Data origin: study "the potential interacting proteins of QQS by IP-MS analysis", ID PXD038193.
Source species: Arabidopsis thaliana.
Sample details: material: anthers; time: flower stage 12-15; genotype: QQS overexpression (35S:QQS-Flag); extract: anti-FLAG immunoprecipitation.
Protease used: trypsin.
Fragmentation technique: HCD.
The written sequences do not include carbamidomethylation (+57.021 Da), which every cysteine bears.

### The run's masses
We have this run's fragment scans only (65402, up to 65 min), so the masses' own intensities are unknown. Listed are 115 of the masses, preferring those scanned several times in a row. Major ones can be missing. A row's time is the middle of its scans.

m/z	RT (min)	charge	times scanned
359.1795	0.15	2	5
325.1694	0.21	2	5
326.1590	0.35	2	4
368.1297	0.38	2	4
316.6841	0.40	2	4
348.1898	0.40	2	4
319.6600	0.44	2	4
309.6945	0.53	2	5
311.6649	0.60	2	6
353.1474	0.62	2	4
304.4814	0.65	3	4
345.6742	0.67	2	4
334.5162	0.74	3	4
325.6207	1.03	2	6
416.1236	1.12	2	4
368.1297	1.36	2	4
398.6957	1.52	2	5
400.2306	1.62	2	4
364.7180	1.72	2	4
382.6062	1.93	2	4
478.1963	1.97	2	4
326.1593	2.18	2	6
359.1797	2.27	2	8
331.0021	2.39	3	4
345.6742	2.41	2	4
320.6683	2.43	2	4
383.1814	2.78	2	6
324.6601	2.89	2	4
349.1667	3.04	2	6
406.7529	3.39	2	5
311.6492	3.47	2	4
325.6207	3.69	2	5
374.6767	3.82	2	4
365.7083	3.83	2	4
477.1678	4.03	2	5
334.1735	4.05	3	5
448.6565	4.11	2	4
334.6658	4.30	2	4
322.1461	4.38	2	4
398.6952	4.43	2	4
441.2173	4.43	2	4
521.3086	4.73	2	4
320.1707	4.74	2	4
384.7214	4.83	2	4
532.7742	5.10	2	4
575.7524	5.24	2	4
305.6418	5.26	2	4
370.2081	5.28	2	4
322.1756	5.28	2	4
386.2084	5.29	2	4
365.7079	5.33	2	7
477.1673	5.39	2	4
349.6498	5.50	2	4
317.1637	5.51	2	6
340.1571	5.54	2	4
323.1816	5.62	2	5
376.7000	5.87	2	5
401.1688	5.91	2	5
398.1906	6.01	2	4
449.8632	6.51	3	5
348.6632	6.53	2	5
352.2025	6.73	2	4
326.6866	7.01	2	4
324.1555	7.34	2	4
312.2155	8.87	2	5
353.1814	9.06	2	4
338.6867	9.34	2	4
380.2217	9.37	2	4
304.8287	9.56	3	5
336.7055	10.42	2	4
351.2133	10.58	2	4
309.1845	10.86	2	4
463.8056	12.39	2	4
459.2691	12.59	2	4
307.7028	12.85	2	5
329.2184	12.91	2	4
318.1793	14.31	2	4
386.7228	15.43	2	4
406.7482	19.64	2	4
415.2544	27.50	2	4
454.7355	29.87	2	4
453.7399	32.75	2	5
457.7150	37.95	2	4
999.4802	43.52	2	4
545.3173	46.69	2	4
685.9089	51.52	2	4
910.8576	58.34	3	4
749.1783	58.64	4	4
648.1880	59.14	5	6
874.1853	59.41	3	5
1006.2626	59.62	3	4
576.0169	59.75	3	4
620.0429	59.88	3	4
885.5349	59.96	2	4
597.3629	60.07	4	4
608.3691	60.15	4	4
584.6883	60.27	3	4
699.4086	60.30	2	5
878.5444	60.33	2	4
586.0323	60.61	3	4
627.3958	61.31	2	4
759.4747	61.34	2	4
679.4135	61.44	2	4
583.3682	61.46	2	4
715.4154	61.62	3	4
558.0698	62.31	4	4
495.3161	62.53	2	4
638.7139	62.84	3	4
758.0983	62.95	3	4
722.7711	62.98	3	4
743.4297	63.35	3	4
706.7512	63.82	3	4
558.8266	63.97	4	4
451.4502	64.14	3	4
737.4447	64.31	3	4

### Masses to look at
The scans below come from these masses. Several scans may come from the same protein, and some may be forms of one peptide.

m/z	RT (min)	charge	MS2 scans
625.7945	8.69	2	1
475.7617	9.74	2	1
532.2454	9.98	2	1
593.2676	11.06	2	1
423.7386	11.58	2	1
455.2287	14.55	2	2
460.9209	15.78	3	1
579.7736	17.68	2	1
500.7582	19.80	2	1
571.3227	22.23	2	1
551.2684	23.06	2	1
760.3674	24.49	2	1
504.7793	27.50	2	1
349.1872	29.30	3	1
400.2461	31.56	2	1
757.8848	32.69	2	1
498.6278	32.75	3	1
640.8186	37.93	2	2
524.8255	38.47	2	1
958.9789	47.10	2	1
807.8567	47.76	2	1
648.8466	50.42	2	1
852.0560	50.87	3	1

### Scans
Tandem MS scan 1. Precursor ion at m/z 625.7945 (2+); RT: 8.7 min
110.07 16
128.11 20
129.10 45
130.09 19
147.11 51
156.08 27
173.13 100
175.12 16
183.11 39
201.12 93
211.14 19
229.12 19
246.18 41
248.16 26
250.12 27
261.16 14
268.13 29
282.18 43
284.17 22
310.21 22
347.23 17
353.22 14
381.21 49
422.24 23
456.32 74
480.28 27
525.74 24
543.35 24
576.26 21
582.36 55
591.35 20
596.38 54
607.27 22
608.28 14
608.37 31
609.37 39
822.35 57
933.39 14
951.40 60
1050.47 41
Interpreted peaks: imm(H) (110.07) | y1-H2O+ (129.10) | y1-NH3+ (130.09) | y1+ (147.11) | a2+ (173.13) | b2-H2O+ (183.11) | b2+ (201.12) | int VE (229.12) | b3-H2O+ (282.18) | y2+ (284.17) | y8++ (525.74) | y9++ (576.26) | y4+ (607.27) | y6+ (822.35) | y7-H2O+ (933.39) | y7+ (951.40) | y8+ (1050.47)
Suggested sequence: VTVESQCYHK
Reliability: very strong, 99%
From: LIM domain-containing protein WLIM2a (WLIN2A, O04193)

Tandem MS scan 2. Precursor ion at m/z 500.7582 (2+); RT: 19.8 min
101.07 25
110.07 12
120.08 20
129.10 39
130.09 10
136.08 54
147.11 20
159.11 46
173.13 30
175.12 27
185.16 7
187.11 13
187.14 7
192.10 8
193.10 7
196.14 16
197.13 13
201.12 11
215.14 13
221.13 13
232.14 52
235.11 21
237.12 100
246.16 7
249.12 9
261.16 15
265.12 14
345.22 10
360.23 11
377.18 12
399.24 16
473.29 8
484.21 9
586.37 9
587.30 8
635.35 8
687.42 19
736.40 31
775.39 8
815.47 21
Interpreted peaks: imm(Q) (101.07) | imm(F) (120.08) | y1-H2O+ (129.10) | y1-NH3+ (130.09) | imm(Y) (136.08) | y1+ (147.11) | a2+ (237.12) | y2+ (261.16) | b2+ (265.12) | y3+ (360.23) | int TFQ (377.18) | y5+ (635.35) | y6+ (736.40)
Suggested sequence: TYTFQVNK
Reliability: very strong, 99%
From: Ubiquitin-like domain-containing protein (Q9FH07)

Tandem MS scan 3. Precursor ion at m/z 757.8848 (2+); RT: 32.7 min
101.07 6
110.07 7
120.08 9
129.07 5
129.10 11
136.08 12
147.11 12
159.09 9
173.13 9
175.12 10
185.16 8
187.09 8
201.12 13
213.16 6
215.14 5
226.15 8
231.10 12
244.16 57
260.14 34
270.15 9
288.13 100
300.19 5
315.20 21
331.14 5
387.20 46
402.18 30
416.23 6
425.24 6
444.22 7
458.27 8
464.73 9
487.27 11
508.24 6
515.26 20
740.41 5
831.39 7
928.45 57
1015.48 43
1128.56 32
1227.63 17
Interpreted peaks: imm(W) (159.09) | int IS-CO (173.13) | y1+ (175.12) | int VI-CO (185.16) | int IS (201.12) | int VI (213.16) | a2+ (260.14) | b2+ (288.13) | int VIS (300.19) | b3+ (387.20) | y4+ (458.27) | y9++ (464.73) | y10++ (508.24) | y8+ (831.39) | y9+ (928.45) | y10+ (1015.48) | y11+ (1128.56) | y12+ (1227.63)
Suggested sequence: TWVISPGSNDVSPR
Reliability: very strong, 99%
From: Probable glutamyl endopeptidase, chloroplastic (GEP, Q8VZF3)

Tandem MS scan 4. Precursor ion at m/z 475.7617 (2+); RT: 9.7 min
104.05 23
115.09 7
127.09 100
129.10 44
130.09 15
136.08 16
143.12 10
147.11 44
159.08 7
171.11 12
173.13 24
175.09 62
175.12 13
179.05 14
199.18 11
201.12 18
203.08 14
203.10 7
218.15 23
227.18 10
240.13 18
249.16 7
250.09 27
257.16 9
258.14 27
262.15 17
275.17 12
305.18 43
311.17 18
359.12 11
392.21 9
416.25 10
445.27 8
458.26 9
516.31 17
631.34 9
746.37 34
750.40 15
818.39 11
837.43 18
Interpreted peaks: y1-H2O+ (129.10) | y1-NH3+ (130.09) | y1+ (147.11) | a2+ (173.13) | b2+ (201.12) | y3+ (305.18) | y4+ (392.21) | y8+ (750.40) | y9+ (837.43)
Suggested sequence: ISSASISASK
Reliability: very strong, 98%
From: DUF1216 domain-containing protein (At3g28790, A0A654FGT3)

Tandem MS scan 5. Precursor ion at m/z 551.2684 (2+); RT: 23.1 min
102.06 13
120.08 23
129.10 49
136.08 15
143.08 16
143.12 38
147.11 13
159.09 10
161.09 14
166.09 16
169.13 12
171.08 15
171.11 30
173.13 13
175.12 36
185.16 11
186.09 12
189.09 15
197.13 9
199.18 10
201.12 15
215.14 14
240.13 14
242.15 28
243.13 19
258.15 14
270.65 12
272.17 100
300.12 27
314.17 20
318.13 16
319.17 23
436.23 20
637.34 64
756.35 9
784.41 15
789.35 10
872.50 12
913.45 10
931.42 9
Interpreted peaks: imm(E) (102.06) | a2+ (143.12) | imm(W) (159.09) | b2+ (171.11) | y1+ (175.12) | b3+ (242.15) | y2+ (272.17) | int SDP (300.12) | y6+ (789.35) | y8+ (931.42)
Suggested sequence: GIAAWESDPR
Reliability: very strong, 99%
From: AT5g01210/F7J8_190 (At5g01210, Q9LFB5)

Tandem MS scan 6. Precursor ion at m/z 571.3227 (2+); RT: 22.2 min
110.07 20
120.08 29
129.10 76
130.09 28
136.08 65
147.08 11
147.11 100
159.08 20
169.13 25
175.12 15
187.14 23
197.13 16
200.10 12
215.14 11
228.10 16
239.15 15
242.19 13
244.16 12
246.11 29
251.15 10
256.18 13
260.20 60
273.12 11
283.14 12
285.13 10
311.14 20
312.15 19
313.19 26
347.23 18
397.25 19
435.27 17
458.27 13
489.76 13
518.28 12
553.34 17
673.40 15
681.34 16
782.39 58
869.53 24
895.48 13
Interpreted peaks: imm(H) (110.07) | y1-H2O+ (129.10) | y1-NH3+ (130.09) | imm(Y) (136.08) | y1+ (147.11) | b2+ (159.08) | int PV-CO (169.13) | int PV (197.13) | y2-H2O+ (242.19) | int LH (251.15) | y2+ (260.20) | b3+ (273.12) | y7++ (435.27) | b9-NH3++ (489.76) | y5+ (673.40) | y7+ (869.53)
Suggested sequence: TGNPVYLHIK
Reliability: very strong, 99%
From: Ubiquitin carboxyl-terminal hydrolase 14 (UBP14, Q8L6Y1)

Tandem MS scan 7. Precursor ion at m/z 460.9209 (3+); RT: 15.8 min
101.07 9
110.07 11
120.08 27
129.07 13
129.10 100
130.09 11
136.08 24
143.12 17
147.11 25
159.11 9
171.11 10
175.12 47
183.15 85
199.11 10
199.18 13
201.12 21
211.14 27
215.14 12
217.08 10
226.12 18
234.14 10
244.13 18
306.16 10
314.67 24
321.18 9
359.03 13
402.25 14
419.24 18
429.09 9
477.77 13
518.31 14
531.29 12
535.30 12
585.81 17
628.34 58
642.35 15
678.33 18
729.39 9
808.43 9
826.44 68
Interpreted peaks: int PT-CO (171.11) | y1+ (175.12) | a2+ (183.15) | int PT (199.11) | b2+ (211.14) | int LT (215.14) | int TD (217.08) | y5-NH3++ (306.16) | y5++ (314.67) | y3+ (402.25) | y8++ (477.77) | y4+ (531.29) | y10++ (585.81) | y5+ (628.34) | y11++ (642.35) | y6+ (729.39) | y7-H2O+ (808.43) | y7+ (826.44)
Suggested sequence: PLTDKPTPELNR
Reliability: very strong, 99%
From: LIM domain-containing protein WLIM2a (WLIN2A, O04193)

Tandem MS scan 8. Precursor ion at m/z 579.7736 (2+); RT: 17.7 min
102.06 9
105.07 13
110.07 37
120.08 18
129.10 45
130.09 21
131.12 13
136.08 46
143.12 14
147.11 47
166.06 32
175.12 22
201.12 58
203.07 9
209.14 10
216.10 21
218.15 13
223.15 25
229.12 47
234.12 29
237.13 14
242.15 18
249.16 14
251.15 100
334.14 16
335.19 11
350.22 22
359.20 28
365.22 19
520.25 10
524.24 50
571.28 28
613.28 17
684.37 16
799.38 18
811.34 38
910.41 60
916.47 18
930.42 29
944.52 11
Interpreted peaks: imm(E) (102.06) | y1-H2O+ (129.10) | y1-NH3+ (130.09) | imm(Y) (136.08) | y1+ (147.11) | a2+ (201.12) | b2+ (229.12) | y3+ (335.19) | y5+ (613.28) | y7+ (799.38) | y8+ (930.42)
Suggested sequence: VEMSVYDSTK
Reliability: very strong, 99%
From: Translation initiation factor IF-1, chloroplastic (At4g11175, O82499)

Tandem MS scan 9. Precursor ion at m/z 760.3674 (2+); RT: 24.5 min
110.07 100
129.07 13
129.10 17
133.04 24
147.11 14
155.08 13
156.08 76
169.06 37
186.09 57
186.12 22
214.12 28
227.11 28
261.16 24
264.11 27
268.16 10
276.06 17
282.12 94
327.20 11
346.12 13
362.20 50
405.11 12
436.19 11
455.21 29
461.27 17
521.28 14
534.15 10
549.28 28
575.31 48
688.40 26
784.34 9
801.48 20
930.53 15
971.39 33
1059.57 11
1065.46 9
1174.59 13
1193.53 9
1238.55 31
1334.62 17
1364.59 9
Interpreted peaks: imm(H) (110.07) | a2+ (186.12) | b2+ (214.12) | b3+ (327.20) | y11+ (1193.53)
Suggested sequence: NVIAASHAEFSSMR
Reliability: weak, 45%
Next best: QCDGGECLLQLVK - very weak, 15%; something unlisted - weak, 40%
The evidence is split between these peptides.
From: Ubiquitin carboxyl-terminal hydrolase 14 (UBP14, Q8L6Y1), if the peptide is right

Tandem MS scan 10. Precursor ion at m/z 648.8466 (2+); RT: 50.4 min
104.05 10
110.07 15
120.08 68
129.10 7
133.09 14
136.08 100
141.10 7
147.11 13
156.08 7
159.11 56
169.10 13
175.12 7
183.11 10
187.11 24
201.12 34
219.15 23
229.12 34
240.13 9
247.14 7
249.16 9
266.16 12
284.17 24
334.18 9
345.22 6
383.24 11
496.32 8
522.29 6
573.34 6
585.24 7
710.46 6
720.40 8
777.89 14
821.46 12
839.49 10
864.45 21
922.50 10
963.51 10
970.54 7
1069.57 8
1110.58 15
Interpreted peaks: imm(F) (120.08) | y1-H2O+ (129.10) | y1+ (147.11) | a2+ (159.11) | b2-H2O+ (169.10) | b2+ (187.11) | b3+ (334.18) | y4+ (522.29) | y7+ (864.45) | y8+ (963.51) | y9+ (1110.58)
Suggested sequence: SVFVDNIDFLK
Reliability: very strong, 99%
From: lactoylglutathione lyase (AT9943_LOCUS4848, A0A7G2E5E5)
Looks chimeric with: LDYPAACNAMETLLVHK, charge 3, m/z 649.32; its peaks: b2+ (229.12) | y2+ (284.17) | y3+ (383.24) | y4+ (496.32) | y6+ (710.46) | y7+ (839.49) | y8+ (970.54)

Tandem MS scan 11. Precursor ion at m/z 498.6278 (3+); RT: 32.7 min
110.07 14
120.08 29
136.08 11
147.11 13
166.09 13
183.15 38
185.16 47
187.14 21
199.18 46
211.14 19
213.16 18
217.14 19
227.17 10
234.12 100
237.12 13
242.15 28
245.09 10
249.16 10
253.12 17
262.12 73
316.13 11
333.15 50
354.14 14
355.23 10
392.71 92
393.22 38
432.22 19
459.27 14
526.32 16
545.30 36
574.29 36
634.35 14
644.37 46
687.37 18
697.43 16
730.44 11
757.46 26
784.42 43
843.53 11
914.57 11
Interpreted peaks: imm(H) (110.07) | y1+ (147.11) | a2+ (199.18) | b2+ (227.17) | y9++ (526.32) | b10-NH3++ (545.30) | y11++ (634.35) | y6+ (730.44) | y7+ (843.53) | y8+ (914.57)
Suggested sequence: LISEHALTLQQIK
Reliability: very strong, 99%
From: Ubiquitin carboxyl-terminal hydrolase 14 (UBP14, Q8L6Y1)

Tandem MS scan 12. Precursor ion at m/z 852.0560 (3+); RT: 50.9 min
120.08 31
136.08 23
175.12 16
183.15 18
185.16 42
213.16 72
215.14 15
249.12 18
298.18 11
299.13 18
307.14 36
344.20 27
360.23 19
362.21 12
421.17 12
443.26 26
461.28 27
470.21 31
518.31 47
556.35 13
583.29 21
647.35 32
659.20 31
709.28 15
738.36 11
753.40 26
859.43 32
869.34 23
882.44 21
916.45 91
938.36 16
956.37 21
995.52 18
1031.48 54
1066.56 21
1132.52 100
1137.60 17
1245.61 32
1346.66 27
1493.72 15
Interpreted peaks: imm(Y) (136.08) | int PIS (298.18) | int PSN (299.13) | y2+ (307.14) | y3+ (470.21) | y4+ (583.29) | b6+ (659.20) | b13++ (709.28) | y6+ (753.40) | b8+ (869.34) | y7+ (882.44) | b9-H2O+ (938.36) | b9+ (956.37) | y8+ (995.52) | y9+ (1066.56) | y10+ (1137.60)
Suggested sequence: CSHGGCPISPSNYAALEGILYCK
Reliability: very strong, 99%
From: LIM domain-containing protein WLIM2a (WLIN2A, O04193) (or a close relative)

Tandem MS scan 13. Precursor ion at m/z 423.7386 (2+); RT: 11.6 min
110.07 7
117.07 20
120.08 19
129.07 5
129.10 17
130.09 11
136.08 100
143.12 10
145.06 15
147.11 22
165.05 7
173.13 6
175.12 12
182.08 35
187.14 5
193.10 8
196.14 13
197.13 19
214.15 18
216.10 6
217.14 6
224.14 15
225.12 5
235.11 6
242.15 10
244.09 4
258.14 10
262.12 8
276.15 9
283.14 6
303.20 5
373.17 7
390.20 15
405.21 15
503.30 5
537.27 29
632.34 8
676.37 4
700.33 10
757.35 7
Interpreted peaks: y1+ (175.12) | a2+ (187.14) | b2-H2O+ (197.13) | y5+ (503.30) | y6+ (632.34)
Suggested sequence: LTEGLTGR
Reliability: strong, 85%
Next best: LQKSNEK - very weak, 5%
The evidence is split between these peptides.
From: P-loop containing nucleoside triphosphate hydrolases superfamily protein (At3g19740, F4JCC9)

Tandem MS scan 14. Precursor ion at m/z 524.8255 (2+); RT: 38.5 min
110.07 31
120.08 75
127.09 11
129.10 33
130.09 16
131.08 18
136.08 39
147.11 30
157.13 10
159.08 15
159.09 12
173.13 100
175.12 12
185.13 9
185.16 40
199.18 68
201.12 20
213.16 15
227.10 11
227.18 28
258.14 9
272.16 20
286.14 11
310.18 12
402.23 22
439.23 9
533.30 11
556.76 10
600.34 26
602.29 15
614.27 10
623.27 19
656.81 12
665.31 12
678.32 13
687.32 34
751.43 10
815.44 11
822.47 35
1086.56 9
Interpreted peaks: y1-H2O+ (129.10) | y1-NH3+ (130.09) | imm(Y) (136.08) | y1+ (147.11) | a2+ (199.18) | b2+ (227.18) | int SLG (258.14) | y2+ (310.18) | y7+ (751.43) | y8+ (822.47)
Suggested sequence: LLAASLGIYK
Reliability: strong, 90%
From: Exosome complex exonuclease RRP44 homolog A (RRP44A, Q9SHL7)
Looks chimeric with: SAIVIGDVYIHPSAK, charge 3, m/z 523.96; its peaks: b2+ (159.08) | b3+ (272.16) | y4+ (402.23) | y7+ (815.44) | y10+ (1086.56)

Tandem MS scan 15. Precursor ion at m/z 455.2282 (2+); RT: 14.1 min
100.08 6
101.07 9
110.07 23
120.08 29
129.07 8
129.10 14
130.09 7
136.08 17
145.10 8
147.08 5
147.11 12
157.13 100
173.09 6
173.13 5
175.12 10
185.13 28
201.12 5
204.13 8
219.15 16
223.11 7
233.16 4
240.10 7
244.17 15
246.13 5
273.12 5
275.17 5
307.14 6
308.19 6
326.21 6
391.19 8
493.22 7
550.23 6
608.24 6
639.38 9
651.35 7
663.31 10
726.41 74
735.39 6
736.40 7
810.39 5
Interpreted peaks: imm(Q) (101.07) | imm(F) (120.08) | y1-H2O+ (129.10) | y1-NH3+ (130.09) | y1+ (147.11) | a2+ (219.15) | y2+ (307.14) | y4+ (550.23) | y5+ (663.31) | y6+ (810.39)
Suggested sequence: VFIDQCK
Reliability: very strong, 99%
From: FAM10 family protein At4g22670 (At4g22670, Q93YR3)

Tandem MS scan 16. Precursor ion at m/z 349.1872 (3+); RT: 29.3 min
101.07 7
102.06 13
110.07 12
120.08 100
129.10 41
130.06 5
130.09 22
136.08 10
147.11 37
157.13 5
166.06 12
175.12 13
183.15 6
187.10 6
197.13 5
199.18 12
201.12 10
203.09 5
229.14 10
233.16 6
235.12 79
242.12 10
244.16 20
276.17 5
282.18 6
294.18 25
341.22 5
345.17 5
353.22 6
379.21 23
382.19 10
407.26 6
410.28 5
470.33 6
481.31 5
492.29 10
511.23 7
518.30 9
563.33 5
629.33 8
Interpreted peaks: imm(Q) (101.07) | imm(E) (102.06) | imm(H) (110.07) | imm(F) (120.08) | y1-H2O+ (129.10) | y1-NH3+ (130.09) | y1+ (147.11) | b2+ (235.12) | y2-H2O+ (276.17) | y2+ (294.18) | b3+ (382.19) | y3+ (407.26) | b4+ (511.23) | y4-NH3+ (518.30)
Suggested sequence: PHFEQLFK
Reliability: very strong, 99%
From: LIM domain-containing protein WLIM2a (WLIN2A, O04193) (or a close relative)

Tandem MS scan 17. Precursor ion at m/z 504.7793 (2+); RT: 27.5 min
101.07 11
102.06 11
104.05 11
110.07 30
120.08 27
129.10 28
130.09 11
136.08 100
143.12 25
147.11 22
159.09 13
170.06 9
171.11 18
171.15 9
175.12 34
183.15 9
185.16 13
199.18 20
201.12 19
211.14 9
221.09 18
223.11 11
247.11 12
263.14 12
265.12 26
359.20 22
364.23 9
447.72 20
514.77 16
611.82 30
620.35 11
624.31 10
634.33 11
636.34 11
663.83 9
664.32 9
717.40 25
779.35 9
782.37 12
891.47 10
Interpreted peaks: imm(Q) (101.07) | y1-H2O+ (129.10) | y1-NH3+ (130.09) | imm(Y) (136.08) | a2+ (143.12) | y1+ (147.11) | imm(W) (159.09) | b2+ (171.11) | y4+ (624.31) | y7-H2O+ (891.47)
Suggested sequence: VATLWYQK
Reliability: strong, 90%
From: Exosome complex exonuclease RRP44 homolog A (RRP44A, Q9SHL7)

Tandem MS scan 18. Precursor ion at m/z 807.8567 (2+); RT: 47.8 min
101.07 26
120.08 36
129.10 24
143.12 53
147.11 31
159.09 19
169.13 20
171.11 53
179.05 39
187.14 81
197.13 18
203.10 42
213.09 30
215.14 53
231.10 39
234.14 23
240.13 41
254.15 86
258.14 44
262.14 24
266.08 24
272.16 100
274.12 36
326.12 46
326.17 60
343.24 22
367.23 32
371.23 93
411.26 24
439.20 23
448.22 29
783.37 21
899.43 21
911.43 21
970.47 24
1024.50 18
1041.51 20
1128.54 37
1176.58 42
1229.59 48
Interpreted peaks: imm(Q) (101.07) | imm(F) (120.08) | y1-H2O+ (129.10) | y1+ (147.11) | a2+ (203.10) | b2-H2O+ (213.09) | b2+ (231.10) | y2+ (234.14) | y6+ (783.37) | y7+ (911.43) | y8+ (1024.50)
Suggested sequence: TENDMLQCFIESK
Reliability: very strong, 99%
From: Sterol 14-demethylase (CYP51G1, Q9SAA9)

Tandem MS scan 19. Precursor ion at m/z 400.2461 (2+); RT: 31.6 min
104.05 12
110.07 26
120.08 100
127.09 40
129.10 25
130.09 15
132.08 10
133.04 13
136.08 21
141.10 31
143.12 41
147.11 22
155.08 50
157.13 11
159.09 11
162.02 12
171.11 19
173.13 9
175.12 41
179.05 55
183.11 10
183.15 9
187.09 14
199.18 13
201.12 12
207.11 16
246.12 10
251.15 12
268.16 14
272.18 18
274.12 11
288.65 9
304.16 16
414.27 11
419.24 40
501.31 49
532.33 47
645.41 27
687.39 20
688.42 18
Interpreted peaks: imm(M) (104.05) | a2+ (127.09) | b2+ (155.08) | y1+ (175.12) | b3+ (268.16) | y3+ (419.24) | y4+ (532.33) | y5+ (645.41)
Suggested sequence: GPIIMLR
Reliability: strong, 90%
From: Sterol 14-demethylase (CYP51G1, Q9SAA9)

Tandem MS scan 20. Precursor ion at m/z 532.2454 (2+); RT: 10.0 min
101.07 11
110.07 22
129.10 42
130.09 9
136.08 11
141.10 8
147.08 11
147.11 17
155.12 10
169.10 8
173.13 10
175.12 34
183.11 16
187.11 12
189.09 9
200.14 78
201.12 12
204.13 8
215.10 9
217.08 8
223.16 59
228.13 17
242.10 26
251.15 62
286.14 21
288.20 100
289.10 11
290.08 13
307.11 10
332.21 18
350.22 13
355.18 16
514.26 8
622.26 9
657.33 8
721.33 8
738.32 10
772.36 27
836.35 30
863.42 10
Interpreted peaks: y1+ (175.12) | a2+ (200.14) | b2+ (228.13) | y5+ (622.26) | y6-CH4SO+ (657.33) | y6+ (721.33) | y7-CH4SO+ (772.36) | y7+ (836.35)
Suggested sequence: NIDVEM[+15.9949]NGR
Reliability: moderate, 75%
Next best: something unlisted - very weak, 25%
From: DUF1216 domain-containing protein (At3g28790, A0A654FGT3), if the peptide is right

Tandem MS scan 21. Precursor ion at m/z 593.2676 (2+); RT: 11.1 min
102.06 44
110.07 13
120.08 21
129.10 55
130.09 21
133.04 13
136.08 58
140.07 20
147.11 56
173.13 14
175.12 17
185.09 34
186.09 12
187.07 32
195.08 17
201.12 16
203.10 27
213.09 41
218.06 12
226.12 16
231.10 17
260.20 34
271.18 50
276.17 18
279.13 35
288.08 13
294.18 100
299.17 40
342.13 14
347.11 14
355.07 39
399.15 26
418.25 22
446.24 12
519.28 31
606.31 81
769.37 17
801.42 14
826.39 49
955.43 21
Interpreted peaks: a1+ (102.06) | y1-H2O+ (129.10) | y1-NH3+ (130.09) | imm(Y) (136.08) | y1+ (147.11) | int EG (187.07) | a2+ (203.10) | b2-H2O+ (213.09) | b2+ (231.10) | y2+ (260.20) | b3-H2O+ (342.13) | b4-H2O+ (399.15) | y5+ (519.28) | y6+ (606.31) | y7+ (769.37) | y8+ (826.39) | y9+ (955.43)
Suggested sequence: ETEGYSGSDLK
Reliability: very strong, 99%
From: P-loop containing nucleoside triphosphate hydrolases superfamily protein (At3g19740, F4JCC9)

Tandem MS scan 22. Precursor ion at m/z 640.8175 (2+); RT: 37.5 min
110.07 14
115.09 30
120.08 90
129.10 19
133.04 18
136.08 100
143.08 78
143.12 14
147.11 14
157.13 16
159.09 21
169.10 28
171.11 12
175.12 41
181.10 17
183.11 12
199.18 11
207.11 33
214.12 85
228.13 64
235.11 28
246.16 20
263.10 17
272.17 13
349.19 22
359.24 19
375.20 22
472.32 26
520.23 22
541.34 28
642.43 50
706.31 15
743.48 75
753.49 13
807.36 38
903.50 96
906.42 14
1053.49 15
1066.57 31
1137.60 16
Interpreted peaks: imm(F) (120.08) | y1-H2O+ (129.10) | y1+ (147.11) | imm(W) (159.09) | b2+ (228.13) | b3+ (375.20) | y5+ (520.23) | y6+ (706.31) | y7+ (807.36) | y8+ (906.42) | y9+ (1053.49)
Suggested sequence: INFVTWSNDGK
Reliability: very strong, 99%
From: Probable glutamyl endopeptidase, chloroplastic (GEP, Q8VZF3)

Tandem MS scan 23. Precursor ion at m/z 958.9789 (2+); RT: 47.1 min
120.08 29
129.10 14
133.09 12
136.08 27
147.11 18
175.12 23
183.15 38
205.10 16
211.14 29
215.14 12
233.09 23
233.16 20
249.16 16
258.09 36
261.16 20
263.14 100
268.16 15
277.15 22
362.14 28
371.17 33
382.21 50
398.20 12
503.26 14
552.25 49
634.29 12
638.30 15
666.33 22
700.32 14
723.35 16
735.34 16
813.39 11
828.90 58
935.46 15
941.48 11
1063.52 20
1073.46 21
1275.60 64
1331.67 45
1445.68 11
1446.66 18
Interpreted peaks: imm(F) (120.08) | y1+ (175.12) | a2+ (233.16) | b2+ (261.16) | int PLG (268.16) | int PLGN (382.21) | y5+ (503.26) | y6+ (634.29) | y13++ (638.30) | y7+ (735.34) | y17++ (828.90) | y9+ (935.46) | y11+ (1063.52) | y13+ (1275.60) | y15+ (1446.66)
Suggested sequence: LFPLGNPDGASITMGSSPR
Reliability: very strong, 99%
From: AT5g01210/F7J8_190 (At5g01210, Q9LFB5)

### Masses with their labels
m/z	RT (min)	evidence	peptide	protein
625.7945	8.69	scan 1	VTVESQCYHK	WLIN2A
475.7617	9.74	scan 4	ISSASISASK	DUF1216 domain-containing protein (A0A654FGT3)
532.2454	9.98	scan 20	NIDVEM[+15.9949]NGR (uncertain)	DUF1216 domain-containing protein (A0A654FGT3), if the peptide is right
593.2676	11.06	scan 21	ETEGYSGSDLK	P-loop containing nucleoside triphosphate hydrolases superfamily protein (F4JCC9)
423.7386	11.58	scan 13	LTEGLTGR	P-loop containing nucleoside triphosphate hydrolases superfamily protein (F4JCC9)
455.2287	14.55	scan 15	VFIDQCK	At4g22670
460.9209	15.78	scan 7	PLTDKPTPELNR	WLIN2A
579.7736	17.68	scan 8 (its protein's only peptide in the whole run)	VEMSVYDSTK	At4g11175 (rests on one peptide)
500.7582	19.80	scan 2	TYTFQVNK	Ubiquitin-like domain-containing protein (Q9FH07)
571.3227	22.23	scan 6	TGNPVYLHIK	UBP14
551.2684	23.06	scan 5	GIAAWESDPR	AT5g01210/F7J8_190 (Q9LFB5)
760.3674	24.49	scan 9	NVIAASHAEFSSMR (only a guess)	UBP14, if the peptide is right
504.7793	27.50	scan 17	VATLWYQK	RRP44A
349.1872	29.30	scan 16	PHFEQLFK	WLIN2A (or a close relative)
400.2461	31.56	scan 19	GPIIMLR	CYP51G1
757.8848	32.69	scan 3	TWVISPGSNDVSPR	GEP
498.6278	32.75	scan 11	LISEHALTLQQIK	UBP14
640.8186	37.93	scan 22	INFVTWSNDGK	GEP
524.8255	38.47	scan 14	LLAASLGIYK	RRP44A
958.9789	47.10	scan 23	LFPLGNPDGASITMGSSPR	AT5g01210/F7J8_190 (Q9LFB5)
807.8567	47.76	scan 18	TENDMLQCFIESK	CYP51G1
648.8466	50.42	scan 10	SVFVDNIDFLK	lactoylglutathione lyase (A0A7G2E5E5)
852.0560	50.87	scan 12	CSHGGCPISPSNYAALEGILYCK	WLIN2A (or a close relative)

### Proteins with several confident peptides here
- Scans 1, 7, 12 and 16: 4 peptides of LIM domain-containing protein WLIM2a (WLIN2A, O04193). These scans cover residues 60-67, 82-93, 122-131 and 136-158 of its 200 residues. 2 of the peptides could also come from a close relative.
- Scans 3 and 22: 2 peptides of Probable glutamyl endopeptidase, chloroplastic (GEP, Q8VZF3). These scans cover residues 206-216 and 496-509 of its 960 residues.
- Scans 5 and 23: 2 peptides of AT5g01210/F7J8_190 (At5g01210, Q9LFB5). These scans cover residues 376-404 of its 475 residues.
- Scans 6 and 11: 2 peptides of Ubiquitin carboxyl-terminal hydrolase 14 (UBP14, Q8L6Y1). These scans cover residues 60-69 and 156-168 of its 797 residues. Scan 9 may belong here too.
- Scans 13 and 21: 2 peptides of P-loop containing nucleoside triphosphate hydrolases superfamily protein (At3g19740, F4JCC9). These scans cover residues 538-545 and 904-914 of its 993 residues.
- Scans 14 and 17: 2 peptides of Exosome complex exonuclease RRP44 homolog A (RRP44A, Q9SHL7). These scans cover residues 137-144 and 793-802 of its 933 residues.
- Scans 18 and 19: 2 peptides of Sterol 14-demethylase (CYP51G1, Q9SAA9). These scans cover residues 59-65 and 254-266 of its 488 residues.